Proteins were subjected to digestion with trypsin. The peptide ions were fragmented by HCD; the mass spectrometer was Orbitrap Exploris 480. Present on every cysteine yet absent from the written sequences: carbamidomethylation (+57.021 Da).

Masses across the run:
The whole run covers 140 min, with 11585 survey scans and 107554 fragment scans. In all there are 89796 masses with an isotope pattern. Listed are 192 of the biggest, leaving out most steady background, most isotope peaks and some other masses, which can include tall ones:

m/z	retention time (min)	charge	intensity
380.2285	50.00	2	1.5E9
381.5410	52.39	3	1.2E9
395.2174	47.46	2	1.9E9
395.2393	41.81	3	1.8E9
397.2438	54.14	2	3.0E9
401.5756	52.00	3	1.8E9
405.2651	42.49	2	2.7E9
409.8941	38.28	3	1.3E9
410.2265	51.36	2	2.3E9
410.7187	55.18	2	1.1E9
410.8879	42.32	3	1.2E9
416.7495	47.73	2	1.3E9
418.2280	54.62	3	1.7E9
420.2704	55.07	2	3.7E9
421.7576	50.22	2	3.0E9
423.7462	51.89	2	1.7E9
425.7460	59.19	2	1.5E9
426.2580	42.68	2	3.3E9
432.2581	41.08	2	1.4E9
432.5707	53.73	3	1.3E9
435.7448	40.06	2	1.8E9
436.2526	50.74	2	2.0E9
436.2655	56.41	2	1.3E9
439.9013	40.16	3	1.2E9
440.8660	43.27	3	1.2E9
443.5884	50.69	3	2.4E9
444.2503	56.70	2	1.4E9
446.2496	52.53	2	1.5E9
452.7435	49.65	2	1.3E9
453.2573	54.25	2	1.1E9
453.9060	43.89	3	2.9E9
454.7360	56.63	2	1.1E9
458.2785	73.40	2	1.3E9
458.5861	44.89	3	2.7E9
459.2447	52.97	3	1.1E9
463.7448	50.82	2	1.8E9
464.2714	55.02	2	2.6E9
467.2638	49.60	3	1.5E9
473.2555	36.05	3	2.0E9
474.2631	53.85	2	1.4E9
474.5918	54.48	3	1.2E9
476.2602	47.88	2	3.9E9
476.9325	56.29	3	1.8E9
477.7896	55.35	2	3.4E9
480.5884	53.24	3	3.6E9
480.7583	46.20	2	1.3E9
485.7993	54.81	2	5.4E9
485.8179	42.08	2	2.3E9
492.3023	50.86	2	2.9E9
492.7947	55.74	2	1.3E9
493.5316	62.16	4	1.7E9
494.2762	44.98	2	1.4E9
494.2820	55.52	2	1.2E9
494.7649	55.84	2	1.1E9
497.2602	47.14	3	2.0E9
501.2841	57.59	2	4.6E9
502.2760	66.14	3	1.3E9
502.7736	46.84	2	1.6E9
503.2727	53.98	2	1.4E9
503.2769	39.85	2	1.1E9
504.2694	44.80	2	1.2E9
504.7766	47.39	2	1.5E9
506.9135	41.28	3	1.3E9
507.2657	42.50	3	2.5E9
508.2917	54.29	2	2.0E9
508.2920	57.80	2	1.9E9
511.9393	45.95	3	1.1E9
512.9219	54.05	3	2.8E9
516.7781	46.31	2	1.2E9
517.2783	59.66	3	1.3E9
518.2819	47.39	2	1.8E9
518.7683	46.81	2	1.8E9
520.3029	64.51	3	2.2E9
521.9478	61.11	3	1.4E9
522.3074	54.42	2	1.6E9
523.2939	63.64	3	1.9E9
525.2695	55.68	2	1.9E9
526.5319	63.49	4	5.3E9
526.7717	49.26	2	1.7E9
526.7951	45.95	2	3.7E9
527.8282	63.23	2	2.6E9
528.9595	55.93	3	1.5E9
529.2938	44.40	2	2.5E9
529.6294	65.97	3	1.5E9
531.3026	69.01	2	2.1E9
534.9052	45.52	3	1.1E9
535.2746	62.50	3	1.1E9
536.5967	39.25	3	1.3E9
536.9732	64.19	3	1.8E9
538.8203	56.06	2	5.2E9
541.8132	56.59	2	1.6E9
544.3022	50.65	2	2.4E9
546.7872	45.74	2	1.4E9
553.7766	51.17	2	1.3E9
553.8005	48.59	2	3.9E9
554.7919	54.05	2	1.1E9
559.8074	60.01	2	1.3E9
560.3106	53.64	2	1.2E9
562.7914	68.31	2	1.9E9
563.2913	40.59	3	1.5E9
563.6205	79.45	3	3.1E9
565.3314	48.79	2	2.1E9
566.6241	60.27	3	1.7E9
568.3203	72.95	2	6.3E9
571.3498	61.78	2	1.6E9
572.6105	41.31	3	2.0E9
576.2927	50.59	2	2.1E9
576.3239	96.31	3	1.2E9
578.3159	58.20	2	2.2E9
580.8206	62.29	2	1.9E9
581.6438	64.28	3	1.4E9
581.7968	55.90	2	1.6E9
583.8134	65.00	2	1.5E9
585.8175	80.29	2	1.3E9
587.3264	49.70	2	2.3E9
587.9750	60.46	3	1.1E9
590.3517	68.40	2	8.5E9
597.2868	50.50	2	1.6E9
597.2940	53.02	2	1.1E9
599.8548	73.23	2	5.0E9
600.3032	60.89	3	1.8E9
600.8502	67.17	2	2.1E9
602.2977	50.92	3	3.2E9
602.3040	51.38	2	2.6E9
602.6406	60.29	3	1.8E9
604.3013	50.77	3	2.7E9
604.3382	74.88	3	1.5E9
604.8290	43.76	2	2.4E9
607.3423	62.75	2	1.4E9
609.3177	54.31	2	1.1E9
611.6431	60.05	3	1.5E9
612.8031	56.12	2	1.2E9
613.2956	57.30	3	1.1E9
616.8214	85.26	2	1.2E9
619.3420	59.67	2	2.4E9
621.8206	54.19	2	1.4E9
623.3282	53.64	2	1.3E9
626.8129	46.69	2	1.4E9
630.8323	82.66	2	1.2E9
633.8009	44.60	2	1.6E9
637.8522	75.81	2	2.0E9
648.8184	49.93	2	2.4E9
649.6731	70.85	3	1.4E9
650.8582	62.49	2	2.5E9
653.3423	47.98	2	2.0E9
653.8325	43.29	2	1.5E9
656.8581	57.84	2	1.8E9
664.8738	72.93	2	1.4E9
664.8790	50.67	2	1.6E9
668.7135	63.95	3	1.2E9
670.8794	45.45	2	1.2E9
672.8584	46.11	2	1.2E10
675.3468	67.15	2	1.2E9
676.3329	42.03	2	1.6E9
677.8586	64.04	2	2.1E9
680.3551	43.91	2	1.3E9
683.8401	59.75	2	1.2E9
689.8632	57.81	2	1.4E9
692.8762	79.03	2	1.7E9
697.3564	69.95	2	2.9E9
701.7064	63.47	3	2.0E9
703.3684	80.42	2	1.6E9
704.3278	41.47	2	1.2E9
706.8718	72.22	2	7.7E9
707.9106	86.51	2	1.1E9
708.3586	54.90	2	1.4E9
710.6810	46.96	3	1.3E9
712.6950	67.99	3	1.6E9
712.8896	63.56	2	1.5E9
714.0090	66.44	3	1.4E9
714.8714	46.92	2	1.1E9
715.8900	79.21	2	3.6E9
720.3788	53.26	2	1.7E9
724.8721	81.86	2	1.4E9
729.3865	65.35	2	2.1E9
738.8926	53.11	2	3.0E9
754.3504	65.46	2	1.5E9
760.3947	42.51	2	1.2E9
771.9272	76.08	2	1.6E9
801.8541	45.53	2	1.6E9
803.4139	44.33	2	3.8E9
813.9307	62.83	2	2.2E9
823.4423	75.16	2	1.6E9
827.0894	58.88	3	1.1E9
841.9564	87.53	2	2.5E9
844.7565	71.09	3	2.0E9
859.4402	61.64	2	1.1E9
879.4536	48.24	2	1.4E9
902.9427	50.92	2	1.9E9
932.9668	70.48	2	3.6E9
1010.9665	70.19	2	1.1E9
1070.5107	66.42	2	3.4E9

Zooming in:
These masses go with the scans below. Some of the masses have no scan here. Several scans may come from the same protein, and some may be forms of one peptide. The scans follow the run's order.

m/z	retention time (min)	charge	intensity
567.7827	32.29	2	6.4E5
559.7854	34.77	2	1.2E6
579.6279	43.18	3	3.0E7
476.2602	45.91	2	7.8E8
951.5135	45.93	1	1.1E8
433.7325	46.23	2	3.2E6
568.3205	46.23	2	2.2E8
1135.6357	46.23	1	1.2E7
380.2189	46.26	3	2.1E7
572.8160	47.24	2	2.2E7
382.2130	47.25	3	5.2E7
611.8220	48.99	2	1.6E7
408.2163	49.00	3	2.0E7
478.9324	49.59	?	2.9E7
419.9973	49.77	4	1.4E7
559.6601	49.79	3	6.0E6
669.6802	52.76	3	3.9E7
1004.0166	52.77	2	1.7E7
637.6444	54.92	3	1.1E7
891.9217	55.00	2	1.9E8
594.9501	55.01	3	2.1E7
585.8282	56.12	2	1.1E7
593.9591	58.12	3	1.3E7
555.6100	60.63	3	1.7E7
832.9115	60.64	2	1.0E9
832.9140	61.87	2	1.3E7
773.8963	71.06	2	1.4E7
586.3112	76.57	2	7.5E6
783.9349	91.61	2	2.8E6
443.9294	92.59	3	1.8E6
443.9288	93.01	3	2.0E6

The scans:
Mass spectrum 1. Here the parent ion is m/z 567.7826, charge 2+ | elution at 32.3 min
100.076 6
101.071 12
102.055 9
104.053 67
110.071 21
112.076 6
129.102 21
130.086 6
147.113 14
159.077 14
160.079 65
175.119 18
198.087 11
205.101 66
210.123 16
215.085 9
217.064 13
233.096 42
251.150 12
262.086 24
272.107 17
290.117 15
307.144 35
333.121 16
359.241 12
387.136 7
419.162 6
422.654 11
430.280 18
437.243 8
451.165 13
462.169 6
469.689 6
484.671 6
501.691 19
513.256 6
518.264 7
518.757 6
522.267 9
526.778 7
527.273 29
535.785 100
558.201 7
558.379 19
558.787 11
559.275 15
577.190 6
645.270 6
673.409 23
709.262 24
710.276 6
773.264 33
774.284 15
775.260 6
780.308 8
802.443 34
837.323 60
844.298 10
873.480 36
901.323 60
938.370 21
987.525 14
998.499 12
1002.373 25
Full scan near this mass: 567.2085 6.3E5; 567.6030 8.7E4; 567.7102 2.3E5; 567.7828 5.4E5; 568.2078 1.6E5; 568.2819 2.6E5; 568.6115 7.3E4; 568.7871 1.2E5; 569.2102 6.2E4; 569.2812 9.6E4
Annotation: [(102.06, "E immonium"), (104.05, "M immonium"), (175.12, "y1"), (198.09, "b2-64"), (262.09, "b2"), (333.12, "b3"), (359.24, "y3"), (430.28, "y4"), (437.24, "y8^2+"), (462.17, "b4"), (535.79, "precursor-64^2+"), (558.38, "y5"), (558.79, "precursor-18^2+"), (559.28, "precursor-17^2+"), (577.19, "b5"), (673.41, "y6"), (802.44, "y7"), (873.48, "y8"), (987.53, "y9")]
First choice: M(+15.99)NAEDKAALR
Estimated probability: 0.99
Other contenders: nothing close
Likely co-fragmented peptide: MTGAGM(+15.99)M(+15.99)DCK/2 at m/z 567.21, with y1 147.11, b2 233.10, b3 290.12, y2 307.14, y6 773.26, y7 844.30, y8 901.32, y9 1002.37

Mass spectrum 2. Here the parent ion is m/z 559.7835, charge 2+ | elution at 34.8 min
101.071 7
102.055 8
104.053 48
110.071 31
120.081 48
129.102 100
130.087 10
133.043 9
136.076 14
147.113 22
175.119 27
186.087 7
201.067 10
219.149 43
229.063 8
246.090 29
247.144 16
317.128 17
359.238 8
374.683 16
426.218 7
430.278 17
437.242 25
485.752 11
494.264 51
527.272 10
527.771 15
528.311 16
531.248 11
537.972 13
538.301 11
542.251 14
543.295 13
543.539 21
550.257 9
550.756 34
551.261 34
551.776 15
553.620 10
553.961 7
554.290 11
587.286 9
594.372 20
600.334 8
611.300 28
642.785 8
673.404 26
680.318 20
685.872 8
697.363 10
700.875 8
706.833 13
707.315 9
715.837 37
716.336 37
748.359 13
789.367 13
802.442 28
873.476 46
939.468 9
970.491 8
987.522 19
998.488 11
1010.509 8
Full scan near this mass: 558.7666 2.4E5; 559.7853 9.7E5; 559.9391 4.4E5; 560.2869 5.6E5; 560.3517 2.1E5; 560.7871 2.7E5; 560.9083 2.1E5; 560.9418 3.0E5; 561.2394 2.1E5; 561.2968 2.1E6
Relative to scan 1, the neutral mass is about 16.00 Da lighter. Shared peaks include that scan's y1, y3, y4, y6, y7, y8, y8^2+ and y9. Shifted by that mass: scan 1's b2 to 246.09, b3 to 317.13.
Annotation: [(102.06, "E immonium"), (104.05, "M immonium"), (175.12, "y1"), (229.06, "b2-17"), (246.09, "b2"), (317.13, "b3"), (359.24, "y3"), (430.28, "y4"), (437.24, "y8^2+"), (485.75, "y9-17^2+"), (494.26, "y9^2+"), (673.40, "y6"), (802.44, "y7"), (873.48, "y8"), (970.49, "y9-17"), (987.52, "y9")]
First choice: MNAEDKAALR
Estimated probability: 0.99
Other contenders: nothing close

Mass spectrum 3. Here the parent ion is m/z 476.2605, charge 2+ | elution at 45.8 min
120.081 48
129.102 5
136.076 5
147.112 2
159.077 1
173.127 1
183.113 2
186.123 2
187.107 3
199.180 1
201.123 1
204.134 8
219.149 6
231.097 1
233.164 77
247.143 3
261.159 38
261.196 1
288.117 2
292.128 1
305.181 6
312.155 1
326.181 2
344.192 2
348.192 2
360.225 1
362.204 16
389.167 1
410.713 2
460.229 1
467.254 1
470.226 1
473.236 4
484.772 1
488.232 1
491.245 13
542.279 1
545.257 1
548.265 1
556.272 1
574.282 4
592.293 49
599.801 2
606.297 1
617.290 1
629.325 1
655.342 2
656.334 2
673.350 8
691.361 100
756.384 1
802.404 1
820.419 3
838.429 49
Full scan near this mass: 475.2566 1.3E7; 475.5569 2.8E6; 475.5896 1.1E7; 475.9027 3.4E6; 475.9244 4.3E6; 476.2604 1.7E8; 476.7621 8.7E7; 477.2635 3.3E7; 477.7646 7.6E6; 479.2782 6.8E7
Annotation: [(120.08, "F immonium"), (129.10, "y1-18"), (147.11, "y1"), (159.08, "int(GT)"), (173.13, "int(VT-28)"), (183.11, "int(VT-18)"), (186.12, "y2-18"), (187.11, "y2-17"), (201.12, "int(VT)"), (204.13, "y2"), (219.15, "int(FV-28)"), (231.10, "int(TE)"), (233.16, "a2"), (247.14, "int(FV)"), (261.16, "b2"), (288.12, "int(TEG)"), (305.18, "y3"), (344.19, "y4-18"), (348.19, "int(FVT)"), (360.23, "b3"), (362.20, "y4"), (389.17, "int(TEGT)"), (410.71, "y8-18^2+"), (467.25, "precursor-18^2+"), (473.24, "y5-18"), (491.25, "y5"), (574.28, "y6-18"), (592.29, "y6"), (629.33, "b6-18"), (673.35, "y7-18"), (691.36, "y7"), (820.42, "y8-18"), (838.43, "y8")]
First choice: IFVTEGTGK
Estimated probability: 0.99
Other contenders: nothing close

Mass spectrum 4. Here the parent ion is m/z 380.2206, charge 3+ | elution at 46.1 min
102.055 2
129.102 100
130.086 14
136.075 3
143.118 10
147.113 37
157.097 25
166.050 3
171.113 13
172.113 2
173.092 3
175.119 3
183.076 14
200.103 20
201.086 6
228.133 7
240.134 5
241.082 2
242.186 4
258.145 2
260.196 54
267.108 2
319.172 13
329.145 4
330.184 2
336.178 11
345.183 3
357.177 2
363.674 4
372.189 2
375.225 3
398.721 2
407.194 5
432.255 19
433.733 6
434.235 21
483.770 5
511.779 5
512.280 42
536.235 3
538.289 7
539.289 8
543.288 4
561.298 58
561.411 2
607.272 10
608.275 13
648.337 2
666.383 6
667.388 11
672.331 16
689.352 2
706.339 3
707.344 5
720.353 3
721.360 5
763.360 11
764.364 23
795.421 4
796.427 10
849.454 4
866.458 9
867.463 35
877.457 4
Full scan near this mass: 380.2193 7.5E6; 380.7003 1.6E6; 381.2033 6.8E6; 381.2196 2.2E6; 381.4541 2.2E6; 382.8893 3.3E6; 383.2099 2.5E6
Annotation: [(102.06, "E immonium"), (129.10, "y1-18"), (130.09, "y1-17"), (136.08, "Y immonium"), (143.12, "a2"), (147.11, "y1"), (171.11, "b2"), (228.13, "int(GVA)"), (242.19, "a3"), (260.20, "y2"), (357.18, "int(GVAE)"), (375.23, "y3"), (407.19, "int(KYD)"), (433.73, "y7^2+"), (434.24, "y7^2+ M+1"), (511.78, "y9^2+"), (512.28, "y9^2+ M+1"), (536.24, "int(EKYD)"), (538.29, "y4"), (539.29, "y4 M+1"), (666.38, "y5"), (667.39, "y5 M+1"), (795.42, "y6"), (796.43, "y6 M+1"), (866.46, "y7"), (867.46, "y7 M+1")]
First choice: LGVAEKYDIK picked at isotope +3
Estimated probability: 0.99
Other contenders: nothing close

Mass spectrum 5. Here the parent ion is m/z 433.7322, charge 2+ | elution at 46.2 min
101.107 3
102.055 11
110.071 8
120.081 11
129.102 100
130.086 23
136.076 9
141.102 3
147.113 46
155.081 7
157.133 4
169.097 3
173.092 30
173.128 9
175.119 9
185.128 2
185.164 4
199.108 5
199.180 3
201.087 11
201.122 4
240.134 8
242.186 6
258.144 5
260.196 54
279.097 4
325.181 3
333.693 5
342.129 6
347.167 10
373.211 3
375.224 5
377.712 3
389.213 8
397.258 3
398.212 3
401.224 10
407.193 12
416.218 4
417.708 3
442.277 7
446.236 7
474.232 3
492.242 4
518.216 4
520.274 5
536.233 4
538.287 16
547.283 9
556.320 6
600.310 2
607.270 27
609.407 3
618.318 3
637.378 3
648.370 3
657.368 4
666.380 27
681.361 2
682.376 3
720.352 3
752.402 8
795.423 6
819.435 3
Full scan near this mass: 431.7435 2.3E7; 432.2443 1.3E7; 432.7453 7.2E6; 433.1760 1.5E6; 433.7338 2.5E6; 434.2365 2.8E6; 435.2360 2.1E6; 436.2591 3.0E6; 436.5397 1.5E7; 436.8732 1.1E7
Annotation: [(101.11, "K immonium"), (102.06, "E immonium"), (129.10, "y1-18"), (130.09, "y1-17"), (136.08, "Y immonium"), (147.11, "y1"), (173.09, "a2"), (201.09, "b2"), (240.13, "int(EK-18)"), (242.19, "y2-18"), (258.14, "int(EK)"), (260.20, "y2"), (279.10, "int(YD)"), (325.18, "y5-17^2+"), (333.69, "y5^2+"), (375.22, "y3"), (389.21, "y6-18^2+"), (398.21, "y6^2+"), (407.19, "int(KYD)"), (474.23, "b4-18"), (492.24, "b4"), (520.27, "y4-18"), (536.23, "int(EKYD)"), (538.29, "y4"), (607.27, "b5"), (648.37, "y5-18"), (666.38, "y5"), (720.35, "b6"), (795.42, "y6")]
First choice: AEKYDIK
Estimated probability: 0.99
Other contenders: nothing close

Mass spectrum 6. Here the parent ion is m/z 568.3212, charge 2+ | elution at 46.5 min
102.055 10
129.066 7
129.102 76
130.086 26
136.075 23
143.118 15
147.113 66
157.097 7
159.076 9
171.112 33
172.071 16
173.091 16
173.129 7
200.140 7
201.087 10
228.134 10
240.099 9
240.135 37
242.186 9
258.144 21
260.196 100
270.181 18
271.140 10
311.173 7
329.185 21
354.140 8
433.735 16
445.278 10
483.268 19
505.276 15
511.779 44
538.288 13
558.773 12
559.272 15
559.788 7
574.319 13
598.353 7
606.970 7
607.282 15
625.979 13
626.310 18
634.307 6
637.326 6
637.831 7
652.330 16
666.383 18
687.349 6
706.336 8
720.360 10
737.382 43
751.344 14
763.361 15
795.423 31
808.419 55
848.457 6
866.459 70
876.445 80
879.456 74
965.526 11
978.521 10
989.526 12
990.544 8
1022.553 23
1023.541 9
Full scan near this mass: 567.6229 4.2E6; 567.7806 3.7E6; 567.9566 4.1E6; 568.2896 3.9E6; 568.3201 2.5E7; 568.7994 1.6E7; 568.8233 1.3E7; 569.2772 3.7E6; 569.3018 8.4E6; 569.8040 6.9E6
Compared with scan 5, this peptide measures about 269.18 Da heavier. Shared peaks include that scan's y1, y2, y4, y5 and y6. Moved by the same mass: scan 5's b5 to 876.45 (b8 here), b6 to 989.53 (b9 here).
Annotation: [(102.06, "E immonium"), (129.10, "y1-18"), (130.09, "y1-17"), (136.08, "Y immonium"), (143.12, "a2"), (147.11, "y1"), (157.10, "int(GV)"), (171.11, "b2"), (173.09, "int(AE-28)"), (201.09, "int(AE)"), (228.13, "int(GVA)"), (242.19, "a3"), (260.20, "y2"), (270.18, "b3"), (433.74, "y7^2+"), (483.27, "y8^2+"), (511.78, "y9^2+"), (538.29, "y4"), (598.35, "b6"), (666.38, "y5"), (795.42, "y6"), (848.46, "y7-18"), (866.46, "y7"), (876.45, "b8"), (965.53, "y8"), (989.53, "b9"), (1022.55, "y9")]
First choice: LGVAEKYDIK
Estimated probability: 0.99
Other contenders: nothing close
Likely co-fragmented peptide: ASVAAYEAQVK/2 at m/z 568.80, with b2 159.08, b3 258.14, y4 445.28, y5 574.32, y6 737.38, b8 763.36, y7 808.42, y8 879.46, y9 978.52

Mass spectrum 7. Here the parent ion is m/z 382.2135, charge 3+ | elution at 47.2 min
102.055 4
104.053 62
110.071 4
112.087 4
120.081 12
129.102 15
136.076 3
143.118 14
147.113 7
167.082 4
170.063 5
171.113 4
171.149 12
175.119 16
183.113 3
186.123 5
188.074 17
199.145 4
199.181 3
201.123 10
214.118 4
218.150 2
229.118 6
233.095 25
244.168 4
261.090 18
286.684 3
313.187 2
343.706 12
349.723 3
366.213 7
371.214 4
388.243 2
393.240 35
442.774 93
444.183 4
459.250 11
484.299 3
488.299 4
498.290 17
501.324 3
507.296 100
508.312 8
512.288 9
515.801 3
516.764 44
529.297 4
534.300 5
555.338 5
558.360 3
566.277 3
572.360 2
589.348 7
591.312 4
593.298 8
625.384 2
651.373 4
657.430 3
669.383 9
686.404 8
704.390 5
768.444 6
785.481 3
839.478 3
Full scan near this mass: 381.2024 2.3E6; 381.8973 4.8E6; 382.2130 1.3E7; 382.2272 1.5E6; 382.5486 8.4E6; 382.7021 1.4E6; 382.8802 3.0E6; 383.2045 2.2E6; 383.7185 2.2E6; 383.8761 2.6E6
Annotation: [(102.06, "E immonium"), (104.05, "M immonium"), (112.09, "R-17 immonium"), (143.12, "int(LG-28)"), (171.11, "int(LG)"), (171.15, "int(VV-28)"), (175.12, "y1"), (186.12, "int(VN-28)"), (199.15, "int(VV)"), (201.12, "int(EV-28)"), (214.12, "int(VN)"), (229.12, "int(EV)"), (233.10, "a2"), (261.09, "b2"), (286.68, "y5^2+"), (313.19, "int(VVN)"), (343.71, "y6^2+"), (371.21, "y3-17"), (388.24, "y3"), (393.24, "y7^2+"), (442.77, "y8^2+"), (484.30, "y4-17"), (498.29, "y9-18^2+"), (501.32, "y4"), (507.30, "y9^2+"), (555.34, "y5-17"), (572.36, "y5"), (669.38, "y6-17"), (686.40, "y6"), (768.44, "y7-17")]
First choice: MEVVNALGRR
Estimated probability: 0.95
Other contenders: nothing close

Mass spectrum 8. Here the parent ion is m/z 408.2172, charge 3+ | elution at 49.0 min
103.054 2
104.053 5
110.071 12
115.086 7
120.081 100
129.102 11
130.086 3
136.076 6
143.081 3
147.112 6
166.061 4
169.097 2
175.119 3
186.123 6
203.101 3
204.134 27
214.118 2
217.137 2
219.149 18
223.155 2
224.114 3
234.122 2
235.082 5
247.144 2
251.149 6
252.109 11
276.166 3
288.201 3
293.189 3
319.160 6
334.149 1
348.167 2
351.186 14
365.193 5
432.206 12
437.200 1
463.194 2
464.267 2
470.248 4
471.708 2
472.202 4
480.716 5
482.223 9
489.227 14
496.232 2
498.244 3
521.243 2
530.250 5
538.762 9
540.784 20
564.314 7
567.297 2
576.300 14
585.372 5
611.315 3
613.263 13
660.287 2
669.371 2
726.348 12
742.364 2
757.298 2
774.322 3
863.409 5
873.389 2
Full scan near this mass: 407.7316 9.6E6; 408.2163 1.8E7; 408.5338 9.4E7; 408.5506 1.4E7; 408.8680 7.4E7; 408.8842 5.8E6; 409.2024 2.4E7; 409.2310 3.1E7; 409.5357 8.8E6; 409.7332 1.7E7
Annotation: [(104.05, "M immonium"), (115.09, "a2"), (120.08, "F immonium"), (143.08, "b2"), (175.12, "y1"), (276.17, "y2"), (540.78, "y9^2+"), (567.30, "y10-18^2+"), (576.30, "y10^2+"), (669.37, "b7")]
First choice: AALRAEGFMTR
Estimated probability: 0.98
Other contenders: nothing close
Likely co-fragmented peptide: FVNHLMYDGK/3 at m/z 408.53, with y1 147.11, y2 204.13, b2 247.14, y3 319.16, y4 482.22, b4 498.24, y5 613.26, y6 726.35, b6 742.36, y7 863.41

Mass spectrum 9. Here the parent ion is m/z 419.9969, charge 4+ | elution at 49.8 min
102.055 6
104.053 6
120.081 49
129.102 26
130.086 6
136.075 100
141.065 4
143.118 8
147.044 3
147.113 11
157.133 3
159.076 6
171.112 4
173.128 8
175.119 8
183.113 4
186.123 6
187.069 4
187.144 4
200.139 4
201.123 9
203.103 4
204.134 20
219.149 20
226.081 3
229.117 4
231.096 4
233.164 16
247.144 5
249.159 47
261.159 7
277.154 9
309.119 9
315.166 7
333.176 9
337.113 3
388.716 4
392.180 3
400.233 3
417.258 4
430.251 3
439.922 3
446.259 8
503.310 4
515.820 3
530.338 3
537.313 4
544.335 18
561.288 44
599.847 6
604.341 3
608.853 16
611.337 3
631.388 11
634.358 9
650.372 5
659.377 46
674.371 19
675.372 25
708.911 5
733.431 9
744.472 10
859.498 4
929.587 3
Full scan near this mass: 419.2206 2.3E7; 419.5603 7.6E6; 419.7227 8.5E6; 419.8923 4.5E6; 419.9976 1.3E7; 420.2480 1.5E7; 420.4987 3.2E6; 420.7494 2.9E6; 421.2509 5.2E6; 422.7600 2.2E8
Annotation: [(102.06, "E immonium"), (120.08, "F immonium"), (175.12, "y1"), (233.16, "a2"), (261.16, "b2"), (400.23, "y3-17"), (417.26, "y3"), (439.92, "y12^3+"), (515.82, "y9^2+"), (530.34, "y4"), (544.34, "y10^2+"), (599.85, "y11-18^2+"), (608.85, "y11^2+"), (631.39, "y5"), (650.37, "y12-18^2+"), (659.38, "y12^2+"), (708.91, "y13^2+"), (744.47, "y6"), (929.59, "y8")]
First choice: IFVTEGTGKITINKR
Estimated probability: 0.99
Other contenders: nothing close

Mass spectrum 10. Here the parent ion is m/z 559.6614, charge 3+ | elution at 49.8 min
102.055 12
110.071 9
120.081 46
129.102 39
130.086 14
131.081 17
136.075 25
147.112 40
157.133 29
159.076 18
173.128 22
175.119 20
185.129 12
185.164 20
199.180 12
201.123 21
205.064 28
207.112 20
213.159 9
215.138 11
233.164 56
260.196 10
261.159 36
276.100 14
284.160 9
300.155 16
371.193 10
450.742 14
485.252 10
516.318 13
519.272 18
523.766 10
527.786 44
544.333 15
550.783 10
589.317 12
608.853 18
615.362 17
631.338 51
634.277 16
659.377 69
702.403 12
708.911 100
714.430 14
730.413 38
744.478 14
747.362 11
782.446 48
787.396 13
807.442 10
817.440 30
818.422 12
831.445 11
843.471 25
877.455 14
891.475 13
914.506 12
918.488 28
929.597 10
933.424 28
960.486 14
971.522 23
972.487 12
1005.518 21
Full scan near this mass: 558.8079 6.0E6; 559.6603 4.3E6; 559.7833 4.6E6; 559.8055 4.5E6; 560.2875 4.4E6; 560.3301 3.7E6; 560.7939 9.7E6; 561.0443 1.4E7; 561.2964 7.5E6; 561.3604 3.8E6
The same neutral mass as scan 9, in a different charge state and at about the same time. The peaks in common include scan 9's b2, y1, y6, y8, y10^2+, y11^2+, y12^2+ and y13^2+.
Annotation: [(102.06, "E immonium"), (120.08, "F immonium"), (175.12, "y1"), (233.16, "a2"), (261.16, "b2"), (544.33, "y10^2+"), (608.85, "y11^2+"), (659.38, "y12^2+"), (708.91, "y13^2+"), (744.48, "y6"), (782.45, "y14^2+"), (787.40, "b8-18"), (929.60, "y8")]
First choice: IFVTEGTGKITINKR
Estimated probability: 0.99
Other contenders: nothing close
Likely co-fragmented peptide: M(+15.99)GAEVFHALK/2 at m/z 559.78, with y1 147.11, b2 205.06, y2 260.20, b3 276.10, y5 615.36, y6 714.43, y7 843.47, y8 914.51

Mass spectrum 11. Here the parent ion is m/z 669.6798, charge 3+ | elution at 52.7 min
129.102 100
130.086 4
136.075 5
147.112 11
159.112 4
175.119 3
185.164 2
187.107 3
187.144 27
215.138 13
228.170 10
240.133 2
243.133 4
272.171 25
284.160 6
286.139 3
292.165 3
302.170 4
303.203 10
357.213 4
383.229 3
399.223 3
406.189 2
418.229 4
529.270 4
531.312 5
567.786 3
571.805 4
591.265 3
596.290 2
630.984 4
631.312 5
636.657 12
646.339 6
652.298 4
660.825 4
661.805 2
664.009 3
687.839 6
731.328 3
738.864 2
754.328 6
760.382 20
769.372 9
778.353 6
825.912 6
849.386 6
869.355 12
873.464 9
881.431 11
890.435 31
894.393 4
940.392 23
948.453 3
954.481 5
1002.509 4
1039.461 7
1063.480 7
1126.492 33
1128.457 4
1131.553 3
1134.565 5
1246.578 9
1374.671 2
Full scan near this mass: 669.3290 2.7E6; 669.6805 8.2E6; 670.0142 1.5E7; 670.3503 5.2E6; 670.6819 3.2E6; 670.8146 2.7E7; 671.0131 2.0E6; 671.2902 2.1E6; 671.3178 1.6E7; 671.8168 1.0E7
Annotation: [(129.10, "y1-18"), (130.09, "y1-17"), (136.08, "Y immonium"), (147.11, "y1"), (228.17, "b2"), (286.14, "int(IDG)"), (303.20, "y3"), (357.21, "b3"), (418.23, "y4"), (531.31, "y5"), (567.79, "b9^2+"), (636.66, "y16^3+"), (646.34, "y6"), (664.01, "precursor-17^3+"), (687.84, "y12^2+"), (738.86, "b12^2+"), (760.38, "y7"), (769.37, "y13^2+"), (825.91, "y14^2+"), (873.46, "y8"), (881.43, "b15^2+"), (890.44, "y15^2+"), (954.48, "y16^2+"), (1002.51, "y9"), (1131.55, "y10"), (1134.57, "b9"), (1246.58, "y11"), (1374.67, "y12")]
First choice: VKELYKDEEINDIDGVK
Estimated probability: 0.50
Other contenders: VKEIYKDEEINDIDGVK (0.50)

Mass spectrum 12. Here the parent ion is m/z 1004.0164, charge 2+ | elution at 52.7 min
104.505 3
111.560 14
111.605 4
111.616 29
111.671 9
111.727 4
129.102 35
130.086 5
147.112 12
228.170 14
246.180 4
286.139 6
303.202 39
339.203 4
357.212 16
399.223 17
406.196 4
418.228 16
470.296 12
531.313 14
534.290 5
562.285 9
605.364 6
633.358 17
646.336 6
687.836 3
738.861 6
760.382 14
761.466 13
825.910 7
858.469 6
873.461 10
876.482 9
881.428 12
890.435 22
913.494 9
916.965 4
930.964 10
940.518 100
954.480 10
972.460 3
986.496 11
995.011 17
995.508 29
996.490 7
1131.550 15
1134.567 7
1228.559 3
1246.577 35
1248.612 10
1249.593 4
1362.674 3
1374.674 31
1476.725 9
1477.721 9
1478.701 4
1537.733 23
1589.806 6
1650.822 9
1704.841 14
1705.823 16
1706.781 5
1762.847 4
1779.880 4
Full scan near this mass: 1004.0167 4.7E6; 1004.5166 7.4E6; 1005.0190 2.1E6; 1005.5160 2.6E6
Annotation: [(129.10, "y1-18"), (130.09, "y1-17"), (147.11, "y1"), (228.17, "b2"), (246.18, "y2"), (286.14, "int(IDG)"), (303.20, "y3"), (339.20, "b3-18"), (357.21, "b3"), (406.20, "int(ELY)"), (418.23, "y4"), (470.30, "b4"), (531.31, "y5"), (534.29, "int(KELY)"), (605.36, "a5"), (633.36, "b5"), (646.34, "y6"), (687.84, "y12^2+"), (738.86, "b12^2+"), (760.38, "y7"), (825.91, "y14^2+"), (858.47, "b7-18"), (873.46, "y8"), (876.48, "b7"), (881.43, "b15^2+"), (890.44, "y15^2+"), (930.96, "b16^2+"), (954.48, "y16^2+"), (995.01, "precursor-18^2+"), (995.51, "precursor-17^2+"), (1131.55, "y10"), (1134.57, "b9"), (1228.56, "y11-18"), (1246.58, "y11"), (1374.67, "y12"), (1476.73, "b12"), (1477.72, "b12 M+1"), (1537.73, "y13"), (1589.81, "b13"), (1650.82, "y14"), (1704.84, "b14"), (1762.85, "y15-17")]
First choice: VKELYKDEEINDIDGVK
Estimated probability: 0.50
Other contenders: VKEIYKDEEINDIDGVK (0.50)

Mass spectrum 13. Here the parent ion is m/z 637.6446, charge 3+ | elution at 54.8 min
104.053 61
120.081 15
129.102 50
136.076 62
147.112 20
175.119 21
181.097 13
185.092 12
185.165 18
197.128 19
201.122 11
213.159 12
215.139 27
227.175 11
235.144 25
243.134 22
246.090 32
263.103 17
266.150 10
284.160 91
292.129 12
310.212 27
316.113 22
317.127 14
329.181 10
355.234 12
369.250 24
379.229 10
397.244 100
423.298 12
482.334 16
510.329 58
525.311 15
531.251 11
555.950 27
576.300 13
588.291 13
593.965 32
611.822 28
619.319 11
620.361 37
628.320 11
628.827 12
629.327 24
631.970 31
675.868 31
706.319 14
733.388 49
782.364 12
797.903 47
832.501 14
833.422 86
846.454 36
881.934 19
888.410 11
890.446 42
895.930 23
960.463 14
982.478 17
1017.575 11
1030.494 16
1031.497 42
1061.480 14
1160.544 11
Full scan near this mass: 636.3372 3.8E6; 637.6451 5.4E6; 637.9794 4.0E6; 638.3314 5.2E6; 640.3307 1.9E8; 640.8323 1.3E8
Compared with scan 2, the neutral mass is about 792.36 Da heavier. Shared peaks include scan 2's b2, b3 and y1. Moved by the same mass, divided by the ion's charge: scan 2's y8^2+ to 833.42 (y15^2+ here), y9^2+ to 890.45 (y16^2+ here).
Annotation: [(104.05, "M immonium"), (120.08, "F immonium"), (175.12, "y1"), (246.09, "b2"), (316.11, "int(AED)"), (317.13, "b3"), (555.95, "y15^3+"), (576.30, "y10^2+"), (593.97, "y16^3+"), (611.82, "y11^2+"), (631.97, "precursor-17^3+"), (675.87, "y12^2+"), (733.39, "y13^2+"), (797.90, "y14^2+"), (833.42, "y15^2+"), (881.93, "y16-17^2+"), (890.45, "y16^2+")]
First choice: MNAEDKAALRAEGFMTR
Estimated probability: 0.99
Other contenders: nothing close

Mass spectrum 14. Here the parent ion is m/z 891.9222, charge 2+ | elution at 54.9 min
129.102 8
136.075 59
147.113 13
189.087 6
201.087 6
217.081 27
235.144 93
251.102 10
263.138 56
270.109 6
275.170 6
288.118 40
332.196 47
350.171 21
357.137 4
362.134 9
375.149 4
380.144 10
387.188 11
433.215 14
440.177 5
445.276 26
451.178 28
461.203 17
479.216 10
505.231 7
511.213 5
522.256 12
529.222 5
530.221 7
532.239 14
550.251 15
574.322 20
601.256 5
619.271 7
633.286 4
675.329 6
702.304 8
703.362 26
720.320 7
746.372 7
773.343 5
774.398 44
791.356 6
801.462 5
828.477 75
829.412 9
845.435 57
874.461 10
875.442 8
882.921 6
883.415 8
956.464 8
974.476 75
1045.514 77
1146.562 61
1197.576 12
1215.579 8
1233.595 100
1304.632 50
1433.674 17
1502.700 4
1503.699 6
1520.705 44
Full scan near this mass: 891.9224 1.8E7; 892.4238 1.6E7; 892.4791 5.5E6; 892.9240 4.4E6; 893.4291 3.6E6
Annotation: [(129.10, "y1-18"), (136.08, "Y immonium"), (147.11, "y1"), (189.09, "int(ST)"), (201.09, "int(EA)"), (217.08, "int(SE)"), (235.14, "a2"), (251.10, "int(YS)"), (263.14, "b2"), (270.11, "int(SEA-18)"), (275.17, "y2"), (288.12, "int(SEA)"), (332.20, "y3"), (350.17, "b3"), (362.13, "int(YSE-18)"), (375.15, "int(SEAS)"), (380.14, "int(YSE)"), (445.28, "y4"), (461.20, "b4-18"), (479.22, "b4"), (522.26, "a5"), (532.24, "b5-18"), (550.25, "b5"), (574.32, "y5"), (619.27, "b6-18"), (703.36, "y6"), (720.32, "b7-18"), (774.40, "y7"), (791.36, "b8-18"), (845.44, "y8"), (882.92, "precursor-18^2+"), (883.42, "precursor-17^2+"), (956.46, "y9-18"), (974.48, "y9"), (1045.51, "y10"), (1146.56, "y11"), (1215.58, "y12-18"), (1233.60, "y12"), (1304.63, "y13"), (1433.67, "y14"), (1502.70, "y15-18"), (1503.70, "y15-18 M+1"), (1520.71, "y15")]
First choice: VYSEASTAEAAEEIGQK
Estimated probability: 0.99
Other contenders: nothing close

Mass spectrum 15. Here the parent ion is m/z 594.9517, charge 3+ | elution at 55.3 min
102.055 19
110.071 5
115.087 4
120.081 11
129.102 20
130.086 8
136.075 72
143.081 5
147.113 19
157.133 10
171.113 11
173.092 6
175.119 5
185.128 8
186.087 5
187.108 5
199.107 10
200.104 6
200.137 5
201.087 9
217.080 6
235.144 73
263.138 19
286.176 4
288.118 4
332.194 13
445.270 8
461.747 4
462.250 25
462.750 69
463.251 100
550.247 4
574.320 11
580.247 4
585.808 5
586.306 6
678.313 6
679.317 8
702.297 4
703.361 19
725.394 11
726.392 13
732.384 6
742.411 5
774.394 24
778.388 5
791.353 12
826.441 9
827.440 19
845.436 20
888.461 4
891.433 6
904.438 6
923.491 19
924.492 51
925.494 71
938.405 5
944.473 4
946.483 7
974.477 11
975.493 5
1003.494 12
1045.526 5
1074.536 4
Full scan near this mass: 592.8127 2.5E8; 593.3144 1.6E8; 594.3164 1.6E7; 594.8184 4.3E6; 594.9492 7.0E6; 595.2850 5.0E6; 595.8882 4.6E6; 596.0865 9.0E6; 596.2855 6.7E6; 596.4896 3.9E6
The same neutral mass as scan 14, at another charge and at about the same time. The peaks in common include scan 14's y3, y4, y5, y6, y7, y8, y9 and y10.
Annotation: [(102.06, "E immonium"), (129.10, "y1-18"), (130.09, "y1-17"), (136.08, "Y immonium"), (147.11, "y1"), (235.14, "a2"), (263.14, "b2"), (288.12, "int(SEA)"), (332.19, "y3"), (445.27, "y4"), (550.25, "b5"), (574.32, "y5"), (703.36, "y6"), (774.39, "y7"), (791.35, "b8-18"), (845.44, "y8"), (938.41, "b9"), (974.48, "y9"), (1045.53, "y10")]
First choice: VYSEASTAEAAEEIGQK
Estimated probability: 0.99
Other contenders: nothing close

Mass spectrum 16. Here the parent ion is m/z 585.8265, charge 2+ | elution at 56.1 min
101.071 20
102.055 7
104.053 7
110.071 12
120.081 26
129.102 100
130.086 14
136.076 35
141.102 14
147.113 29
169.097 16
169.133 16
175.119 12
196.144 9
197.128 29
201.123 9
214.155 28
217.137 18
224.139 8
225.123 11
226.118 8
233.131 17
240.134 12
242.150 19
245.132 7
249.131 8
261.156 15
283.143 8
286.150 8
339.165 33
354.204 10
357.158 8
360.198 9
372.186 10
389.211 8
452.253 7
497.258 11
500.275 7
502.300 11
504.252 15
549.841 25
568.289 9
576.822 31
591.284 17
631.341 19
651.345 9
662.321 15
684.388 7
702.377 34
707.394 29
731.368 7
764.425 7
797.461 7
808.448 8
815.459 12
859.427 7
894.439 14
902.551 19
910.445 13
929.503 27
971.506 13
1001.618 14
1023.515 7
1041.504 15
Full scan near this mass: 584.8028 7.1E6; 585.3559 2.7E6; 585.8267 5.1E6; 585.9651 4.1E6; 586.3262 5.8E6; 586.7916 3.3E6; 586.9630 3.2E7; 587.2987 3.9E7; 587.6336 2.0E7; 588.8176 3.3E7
Annotation: [(101.07, "a1"), (102.06, "E immonium"), (129.10, "y1-18"), (130.09, "y1-17"), (147.11, "y1"), (214.16, "a2"), (224.14, "b2-18"), (225.12, "b2-17"), (242.15, "b2"), (261.16, "y2"), (339.17, "b3-17"), (372.19, "y3-17"), (389.21, "y3"), (452.25, "b4-17"), (502.30, "y4"), (576.82, "precursor-18^2+"), (631.34, "y5"), (651.35, "b6-18"), (702.38, "y6"), (764.43, "b7-18"), (815.46, "y7"), (929.50, "y8")]
First choice: QLNLAEIQNK
Estimated probability: 0.99
Other contenders: nothing close
Likely co-fragmented peptide: QKDLSIVYTPLHGAGR/3 at m/z 585.66, with y1 175.12, y4 360.20, y5 497.26, y7 707.39, y9 971.51

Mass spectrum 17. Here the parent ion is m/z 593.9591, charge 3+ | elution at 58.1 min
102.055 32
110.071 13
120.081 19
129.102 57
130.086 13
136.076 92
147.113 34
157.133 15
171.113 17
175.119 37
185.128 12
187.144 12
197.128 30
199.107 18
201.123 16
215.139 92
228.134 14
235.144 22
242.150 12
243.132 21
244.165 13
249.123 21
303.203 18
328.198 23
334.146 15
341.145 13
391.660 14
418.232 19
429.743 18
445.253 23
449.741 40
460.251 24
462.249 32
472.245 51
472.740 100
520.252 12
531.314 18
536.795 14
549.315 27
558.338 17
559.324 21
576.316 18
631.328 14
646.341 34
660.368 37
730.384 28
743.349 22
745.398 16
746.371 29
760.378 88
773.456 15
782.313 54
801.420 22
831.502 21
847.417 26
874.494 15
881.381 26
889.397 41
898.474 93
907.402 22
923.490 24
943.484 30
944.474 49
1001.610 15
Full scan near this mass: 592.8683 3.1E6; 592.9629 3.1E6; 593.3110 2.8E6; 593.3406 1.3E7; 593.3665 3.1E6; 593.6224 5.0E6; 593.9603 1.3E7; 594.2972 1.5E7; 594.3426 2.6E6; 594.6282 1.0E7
Annotation: [(102.06, "a1"), (129.10, "y1-18"), (130.09, "y1-17"), (136.08, "Y immonium"), (147.11, "y1"), (215.14, "a2"), (243.13, "b2"), (303.20, "y3"), (418.23, "y4"), (531.31, "y5"), (646.34, "y6"), (743.35, "y7-17"), (760.38, "y7"), (889.40, "b7-18"), (907.40, "b7")]
First choice: ELYKDEEINDIDGVK
Estimated probability: 0.50
Other contenders: EIYKDEEINDIDGVK (0.50)
Likely co-fragmented peptide: HLGPDM(+15.99)DVPAGDIGVGGR/3 at m/z 593.62, with y1 175.12, y5 445.25, b5 520.25, y6 558.34, y8 730.38, b7 782.31, y9 801.42, b8 881.38, y10 898.47

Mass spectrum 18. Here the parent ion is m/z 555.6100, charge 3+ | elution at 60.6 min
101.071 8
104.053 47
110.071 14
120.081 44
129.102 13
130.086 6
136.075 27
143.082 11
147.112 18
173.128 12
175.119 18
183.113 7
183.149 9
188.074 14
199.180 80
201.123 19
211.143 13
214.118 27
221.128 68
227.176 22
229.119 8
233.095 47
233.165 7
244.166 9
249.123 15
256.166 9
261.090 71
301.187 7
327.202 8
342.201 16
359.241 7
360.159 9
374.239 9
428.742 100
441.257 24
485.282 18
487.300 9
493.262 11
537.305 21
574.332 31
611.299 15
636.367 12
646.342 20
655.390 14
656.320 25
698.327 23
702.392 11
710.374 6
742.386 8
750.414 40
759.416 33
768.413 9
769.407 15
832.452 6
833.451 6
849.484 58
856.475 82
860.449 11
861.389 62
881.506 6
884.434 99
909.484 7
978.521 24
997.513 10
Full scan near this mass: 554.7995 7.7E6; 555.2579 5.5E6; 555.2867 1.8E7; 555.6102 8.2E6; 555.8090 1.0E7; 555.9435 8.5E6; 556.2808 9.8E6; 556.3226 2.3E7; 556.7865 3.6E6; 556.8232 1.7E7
Annotation: [(101.07, "Q immonium"), (120.08, "F immonium"), (175.12, "y1"), (214.12, "b2"), (327.20, "b3"), (359.24, "y3"), (487.30, "y4"), (574.33, "y5"), (702.39, "y6"), (742.39, "y7-17"), (759.42, "y7"), (860.45, "y8")]
First choice: VNLCGGGFTGQSQALR
Estimated probability: 0.90
Other contenders: nothing close
Likely co-fragmented peptide: MEVNVYNIK/2 at m/z 555.29, with y1 147.11, b2 261.09, b3 360.16, y3 374.24, y4 537.31, y6 750.41, y7 849.48, y8 978.52

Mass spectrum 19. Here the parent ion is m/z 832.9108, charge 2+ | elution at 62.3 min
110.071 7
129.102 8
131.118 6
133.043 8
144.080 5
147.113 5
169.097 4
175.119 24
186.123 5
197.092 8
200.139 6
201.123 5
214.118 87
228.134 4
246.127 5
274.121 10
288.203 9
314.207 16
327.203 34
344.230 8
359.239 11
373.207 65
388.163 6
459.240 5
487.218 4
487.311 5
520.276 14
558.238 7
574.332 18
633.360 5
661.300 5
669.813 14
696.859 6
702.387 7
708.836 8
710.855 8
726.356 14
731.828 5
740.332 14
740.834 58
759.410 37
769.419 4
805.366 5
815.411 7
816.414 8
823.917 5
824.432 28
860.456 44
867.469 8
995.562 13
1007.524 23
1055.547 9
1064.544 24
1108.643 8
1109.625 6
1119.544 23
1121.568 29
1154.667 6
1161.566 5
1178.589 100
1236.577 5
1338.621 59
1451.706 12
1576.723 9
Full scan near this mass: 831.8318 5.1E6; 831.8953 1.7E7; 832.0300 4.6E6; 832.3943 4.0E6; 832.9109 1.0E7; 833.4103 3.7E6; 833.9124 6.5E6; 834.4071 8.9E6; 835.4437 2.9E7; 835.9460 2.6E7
The same neutral mass as scan 18, in a different charge state, but 2 min later. Shared peaks include that scan's b2, b3, y1, y3, y5, y6, y7 and y8.
Annotation: [(133.04, "C(cam) immonium"), (175.12, "y1"), (186.12, "a2"), (197.09, "b2-17"), (200.14, "int(NL-28)"), (214.12, "b2"), (228.13, "int(NL)"), (246.13, "int(LC-28)"), (274.12, "int(LC)"), (288.20, "y2"), (327.20, "b3"), (359.24, "y3"), (388.16, "int(NLC)"), (574.33, "y5"), (661.30, "y13-17^2+"), (669.81, "y13^2+"), (702.39, "y6"), (726.36, "y14^2+"), (759.41, "y7"), (805.37, "b8"), (860.46, "y8"), (1007.52, "y9"), (1064.54, "y10"), (1121.57, "y11"), (1161.57, "y12-17"), (1178.59, "y12"), (1338.62, "y13"), (1451.71, "y14")]
First choice: VNLCGGGFTGQSQALR
Estimated probability: 0.99
Other contenders: nothing close

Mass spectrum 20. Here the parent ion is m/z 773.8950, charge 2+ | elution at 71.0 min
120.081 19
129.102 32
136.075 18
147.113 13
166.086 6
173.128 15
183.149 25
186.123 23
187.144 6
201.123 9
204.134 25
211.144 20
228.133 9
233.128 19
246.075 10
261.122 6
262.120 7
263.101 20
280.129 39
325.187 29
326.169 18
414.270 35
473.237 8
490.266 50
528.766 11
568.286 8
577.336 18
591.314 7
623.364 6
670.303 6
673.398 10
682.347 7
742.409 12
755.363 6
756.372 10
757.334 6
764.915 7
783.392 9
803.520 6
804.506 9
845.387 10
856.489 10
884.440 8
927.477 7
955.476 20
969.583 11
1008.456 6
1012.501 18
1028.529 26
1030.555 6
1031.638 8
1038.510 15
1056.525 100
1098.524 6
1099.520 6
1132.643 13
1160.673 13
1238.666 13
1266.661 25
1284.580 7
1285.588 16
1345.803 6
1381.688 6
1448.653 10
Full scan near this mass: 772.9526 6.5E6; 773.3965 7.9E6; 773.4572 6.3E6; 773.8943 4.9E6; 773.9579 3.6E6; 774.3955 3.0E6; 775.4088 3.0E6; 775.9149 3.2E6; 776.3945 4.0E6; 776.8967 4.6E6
Annotation: [(120.08, "F immonium"), (166.09, "y1"), (262.12, "y2-18"), (263.10, "y2-17"), (280.13, "y2"), (325.19, "int(PLN)"), (473.24, "y4-17"), (490.27, "y4"), (528.77, "b10^2+"), (568.29, "b11-18^2+"), (591.31, "y5"), (623.36, "b6"), (682.35, "b13-17^2+"), (783.39, "b7"), (884.44, "b8"), (927.48, "a9"), (955.48, "b9"), (1028.53, "a10"), (1038.51, "b10-18"), (1056.53, "b10"), (1238.67, "a12"), (1266.66, "b12")]
First choice: IRAPNACTATPLNF picked at isotope +1
Estimated probability: 0.99
Other contenders: nothing close

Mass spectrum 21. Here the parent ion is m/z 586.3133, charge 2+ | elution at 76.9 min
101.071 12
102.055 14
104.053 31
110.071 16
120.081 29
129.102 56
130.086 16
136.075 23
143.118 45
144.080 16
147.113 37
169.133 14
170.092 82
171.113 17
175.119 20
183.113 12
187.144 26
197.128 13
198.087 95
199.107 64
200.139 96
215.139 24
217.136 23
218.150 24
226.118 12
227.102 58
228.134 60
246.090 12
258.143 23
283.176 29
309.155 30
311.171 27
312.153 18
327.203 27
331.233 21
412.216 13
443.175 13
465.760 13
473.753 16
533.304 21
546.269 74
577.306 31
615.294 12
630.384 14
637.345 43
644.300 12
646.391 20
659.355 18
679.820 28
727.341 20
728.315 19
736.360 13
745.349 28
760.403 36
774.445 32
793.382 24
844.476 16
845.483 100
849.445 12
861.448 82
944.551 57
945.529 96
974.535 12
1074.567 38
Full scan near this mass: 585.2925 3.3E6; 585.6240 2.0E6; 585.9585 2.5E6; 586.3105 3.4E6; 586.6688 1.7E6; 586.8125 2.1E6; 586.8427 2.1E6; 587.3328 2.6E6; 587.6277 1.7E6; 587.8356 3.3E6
Annotation: [(102.06, "E immonium"), (129.10, "y1-18"), (130.09, "y1-17"), (147.11, "y1"), (199.11, "a2"), (200.14, "y2-18"), (218.15, "y2"), (227.10, "b2"), (331.23, "y3"), (443.18, "b4"), (577.31, "precursor-18^2+"), (630.38, "y6"), (728.32, "b7"), (844.48, "y8"), (945.53, "y9"), (1074.57, "y10")]
First choice: PETDVDAILAK
Estimated probability: 0.99
Other contenders: nothing close

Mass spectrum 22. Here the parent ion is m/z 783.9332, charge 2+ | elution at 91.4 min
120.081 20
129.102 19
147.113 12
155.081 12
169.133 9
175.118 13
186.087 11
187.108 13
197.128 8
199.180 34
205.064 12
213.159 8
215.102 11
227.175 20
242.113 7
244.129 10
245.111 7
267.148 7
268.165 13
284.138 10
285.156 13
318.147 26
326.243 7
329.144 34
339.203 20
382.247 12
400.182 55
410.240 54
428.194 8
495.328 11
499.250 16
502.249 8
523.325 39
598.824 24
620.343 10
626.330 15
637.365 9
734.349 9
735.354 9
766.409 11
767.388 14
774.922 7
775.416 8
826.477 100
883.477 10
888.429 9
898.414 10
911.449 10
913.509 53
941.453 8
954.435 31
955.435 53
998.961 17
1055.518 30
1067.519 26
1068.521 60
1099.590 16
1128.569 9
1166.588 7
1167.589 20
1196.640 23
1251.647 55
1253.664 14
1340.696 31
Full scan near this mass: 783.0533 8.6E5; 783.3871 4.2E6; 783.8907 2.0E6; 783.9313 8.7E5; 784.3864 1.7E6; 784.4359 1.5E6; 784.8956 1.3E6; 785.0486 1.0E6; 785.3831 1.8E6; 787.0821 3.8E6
Annotation: [(175.12, "y1"), (199.18, "a2"), (227.18, "b2"), (242.11, "int(SGP)"), (339.20, "int(PQI)"), (428.19, "int(SGPW)"), (598.82, "y10^2+"), (774.92, "precursor-18^2+"), (775.42, "precursor-17^2+"), (826.48, "y7"), (913.51, "y8"), (1099.59, "y9"), (1196.64, "y10"), (1253.66, "y11"), (1340.70, "y12")]
First choice: LLSGPWSPQIELAR
Estimated probability: 0.99
Other contenders: nothing close
Likely co-fragmented peptide: DVNAVLGYMEQQAK/2 at m/z 783.38, with y1 147.11, b2 215.10, b3 329.14, b4 400.18, b5 499.25, y6 734.35, y8 954.44, y9 1067.52, y10 1166.59

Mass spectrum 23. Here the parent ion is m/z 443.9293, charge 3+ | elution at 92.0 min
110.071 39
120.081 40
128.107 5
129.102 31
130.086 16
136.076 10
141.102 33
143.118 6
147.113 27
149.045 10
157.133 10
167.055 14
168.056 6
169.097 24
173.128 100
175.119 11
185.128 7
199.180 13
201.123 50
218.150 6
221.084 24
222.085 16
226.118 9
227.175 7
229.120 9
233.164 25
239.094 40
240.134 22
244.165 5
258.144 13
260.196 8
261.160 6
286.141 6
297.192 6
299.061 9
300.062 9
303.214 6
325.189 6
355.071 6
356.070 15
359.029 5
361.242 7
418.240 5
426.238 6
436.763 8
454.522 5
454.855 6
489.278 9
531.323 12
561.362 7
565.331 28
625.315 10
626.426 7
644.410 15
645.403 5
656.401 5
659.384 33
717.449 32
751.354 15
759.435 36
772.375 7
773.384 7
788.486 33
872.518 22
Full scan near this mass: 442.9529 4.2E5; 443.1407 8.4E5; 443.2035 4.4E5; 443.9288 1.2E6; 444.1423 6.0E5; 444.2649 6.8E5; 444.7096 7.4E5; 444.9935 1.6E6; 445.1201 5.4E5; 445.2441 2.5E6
Annotation: [(129.10, "y1-18"), (130.09, "y1-17"), (147.11, "y1"), (173.13, "a2"), (201.12, "b2"), (240.13, "b3-18"), (258.14, "b3"), (303.21, "y2"), (418.24, "y3"), (436.76, "y7^2+"), (531.32, "y4"), (565.33, "y10^2+"), (644.41, "y5"), (759.44, "y6"), (872.52, "y7")]
First choice: SIGSLLDLIDRK
Estimated probability: 0.99
Other contenders: nothing close

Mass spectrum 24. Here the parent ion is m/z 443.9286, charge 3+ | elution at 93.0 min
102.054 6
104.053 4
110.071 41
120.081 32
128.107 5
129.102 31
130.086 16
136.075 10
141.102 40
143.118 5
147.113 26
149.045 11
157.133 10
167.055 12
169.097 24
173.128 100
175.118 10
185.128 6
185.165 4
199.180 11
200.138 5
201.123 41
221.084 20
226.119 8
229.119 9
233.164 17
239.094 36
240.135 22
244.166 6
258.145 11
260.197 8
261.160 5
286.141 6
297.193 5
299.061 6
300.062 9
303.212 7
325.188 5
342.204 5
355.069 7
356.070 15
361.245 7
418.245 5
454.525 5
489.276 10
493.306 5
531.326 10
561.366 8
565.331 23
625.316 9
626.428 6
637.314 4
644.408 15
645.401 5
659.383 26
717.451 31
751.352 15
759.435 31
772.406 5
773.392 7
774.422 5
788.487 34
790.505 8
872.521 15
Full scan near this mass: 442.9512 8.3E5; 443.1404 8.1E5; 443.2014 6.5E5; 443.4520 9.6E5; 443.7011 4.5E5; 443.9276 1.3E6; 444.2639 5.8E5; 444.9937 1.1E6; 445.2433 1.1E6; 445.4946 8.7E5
The same precursor as scan 23. Recurring here: scan 23's y1, y2, y3, y4, y5, y6, y7 and y10^2+.
Annotation: [(129.10, "y1-18"), (130.09, "y1-17"), (147.11, "y1"), (173.13, "a2"), (201.12, "b2"), (240.14, "b3-18"), (258.15, "b3"), (303.21, "y2"), (342.20, "int(LLD)"), (418.25, "y3"), (493.31, "y8^2+"), (531.33, "y4"), (565.33, "y10^2+"), (644.41, "y5"), (759.44, "y6"), (872.52, "y7")]
First choice: SIGSLLDLIDRK
Estimated probability: 0.99
Other contenders: nothing close

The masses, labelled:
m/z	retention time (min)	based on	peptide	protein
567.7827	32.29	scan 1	M(+15.99)NAEDKAALR	rpsI
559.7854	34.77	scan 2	MNAEDKAALR	rpsI
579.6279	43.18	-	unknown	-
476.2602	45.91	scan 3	IFVTEGTGK	rpsI
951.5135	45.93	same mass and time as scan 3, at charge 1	IFVTEGTGK	rpsI
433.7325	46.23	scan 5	AEKYDIK	rpsI
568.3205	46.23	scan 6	LGVAEKYDIK	rpsI
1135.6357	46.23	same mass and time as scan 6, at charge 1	LGVAEKYDIK	rpsI
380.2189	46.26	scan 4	LGVAEKYDIK picked at isotope +3	rpsI
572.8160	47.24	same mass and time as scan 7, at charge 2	MEVVNALGRR	rpsI
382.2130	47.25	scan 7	MEVVNALGRR	rpsI
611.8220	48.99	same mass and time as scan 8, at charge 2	AALRAEGFMTR	rpsI
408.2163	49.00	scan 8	AALRAEGFMTR	rpsI
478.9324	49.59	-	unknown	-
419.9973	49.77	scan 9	IFVTEGTGKITINKR	rpsI
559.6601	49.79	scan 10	IFVTEGTGKITINKR	rpsI
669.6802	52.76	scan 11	VKELYKDEEINDIDGVK (I or L uncertain)	glmM
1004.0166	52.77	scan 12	VKELYKDEEINDIDGVK (I or L uncertain)	glmM
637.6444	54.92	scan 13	MNAEDKAALRAEGFMTR	rpsI
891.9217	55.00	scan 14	VYSEASTAEAAEEIGQK	glmM
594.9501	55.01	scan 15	VYSEASTAEAAEEIGQK	glmM
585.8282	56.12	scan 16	QLNLAEIQNK	Alkaline phosphatase family protein (A0A412PGW8)
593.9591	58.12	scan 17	ELYKDEEINDIDGVK (I or L uncertain)	glmM
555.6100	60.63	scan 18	VNLCGGGFTGQSQALR	rpsI
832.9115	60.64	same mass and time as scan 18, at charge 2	VNLCGGGFTGQSQALR	rpsI
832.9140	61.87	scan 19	VNLCGGGFTGQSQALR	rpsI
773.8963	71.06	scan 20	IRAPNACTATPLNF picked at isotope +1	Alkaline phosphatase family protein (A0A412PGW8)
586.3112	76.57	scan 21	PETDVDAILAK	glmM
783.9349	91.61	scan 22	LLSGPWSPQIELAR	Alkaline phosphatase family protein (A0A412PGW8)
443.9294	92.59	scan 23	SIGSLLDLIDRK	Alkaline phosphatase family protein (A0A412PGW8)
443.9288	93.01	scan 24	SIGSLLDLIDRK	Alkaline phosphatase family protein (A0A412PGW8)

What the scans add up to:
- Scans 1, 2, 3, 4, 5, 6, 7, 8, 9, 10, 13, 18 and 19: 9 peptides of Small ribosomal subunit protein uS9 (rpsI, A0A139LT84, Bacteroides intestinalis). These scans cover residues 1-10, 17-31, 53-78 and 88-104 of its 128 residues.
- Scans 11, 12, 14, 15, 17 and 21: 4 peptides of Phosphoglucosamine mutase (glmM, A0A414LFX6, Bacteroides intestinalis). These scans cover residues 388-415 and 436-452 of its 462 residues.
- Scans 16, 20, 22, 23 and 24: 4 peptides of Alkaline phosphatase family protein (DWX27_04390, A0A412PGW8, Bacteroides intestinalis). These scans cover residues 309-320, 395-404, 424-437 and 509-522 of its 522 residues.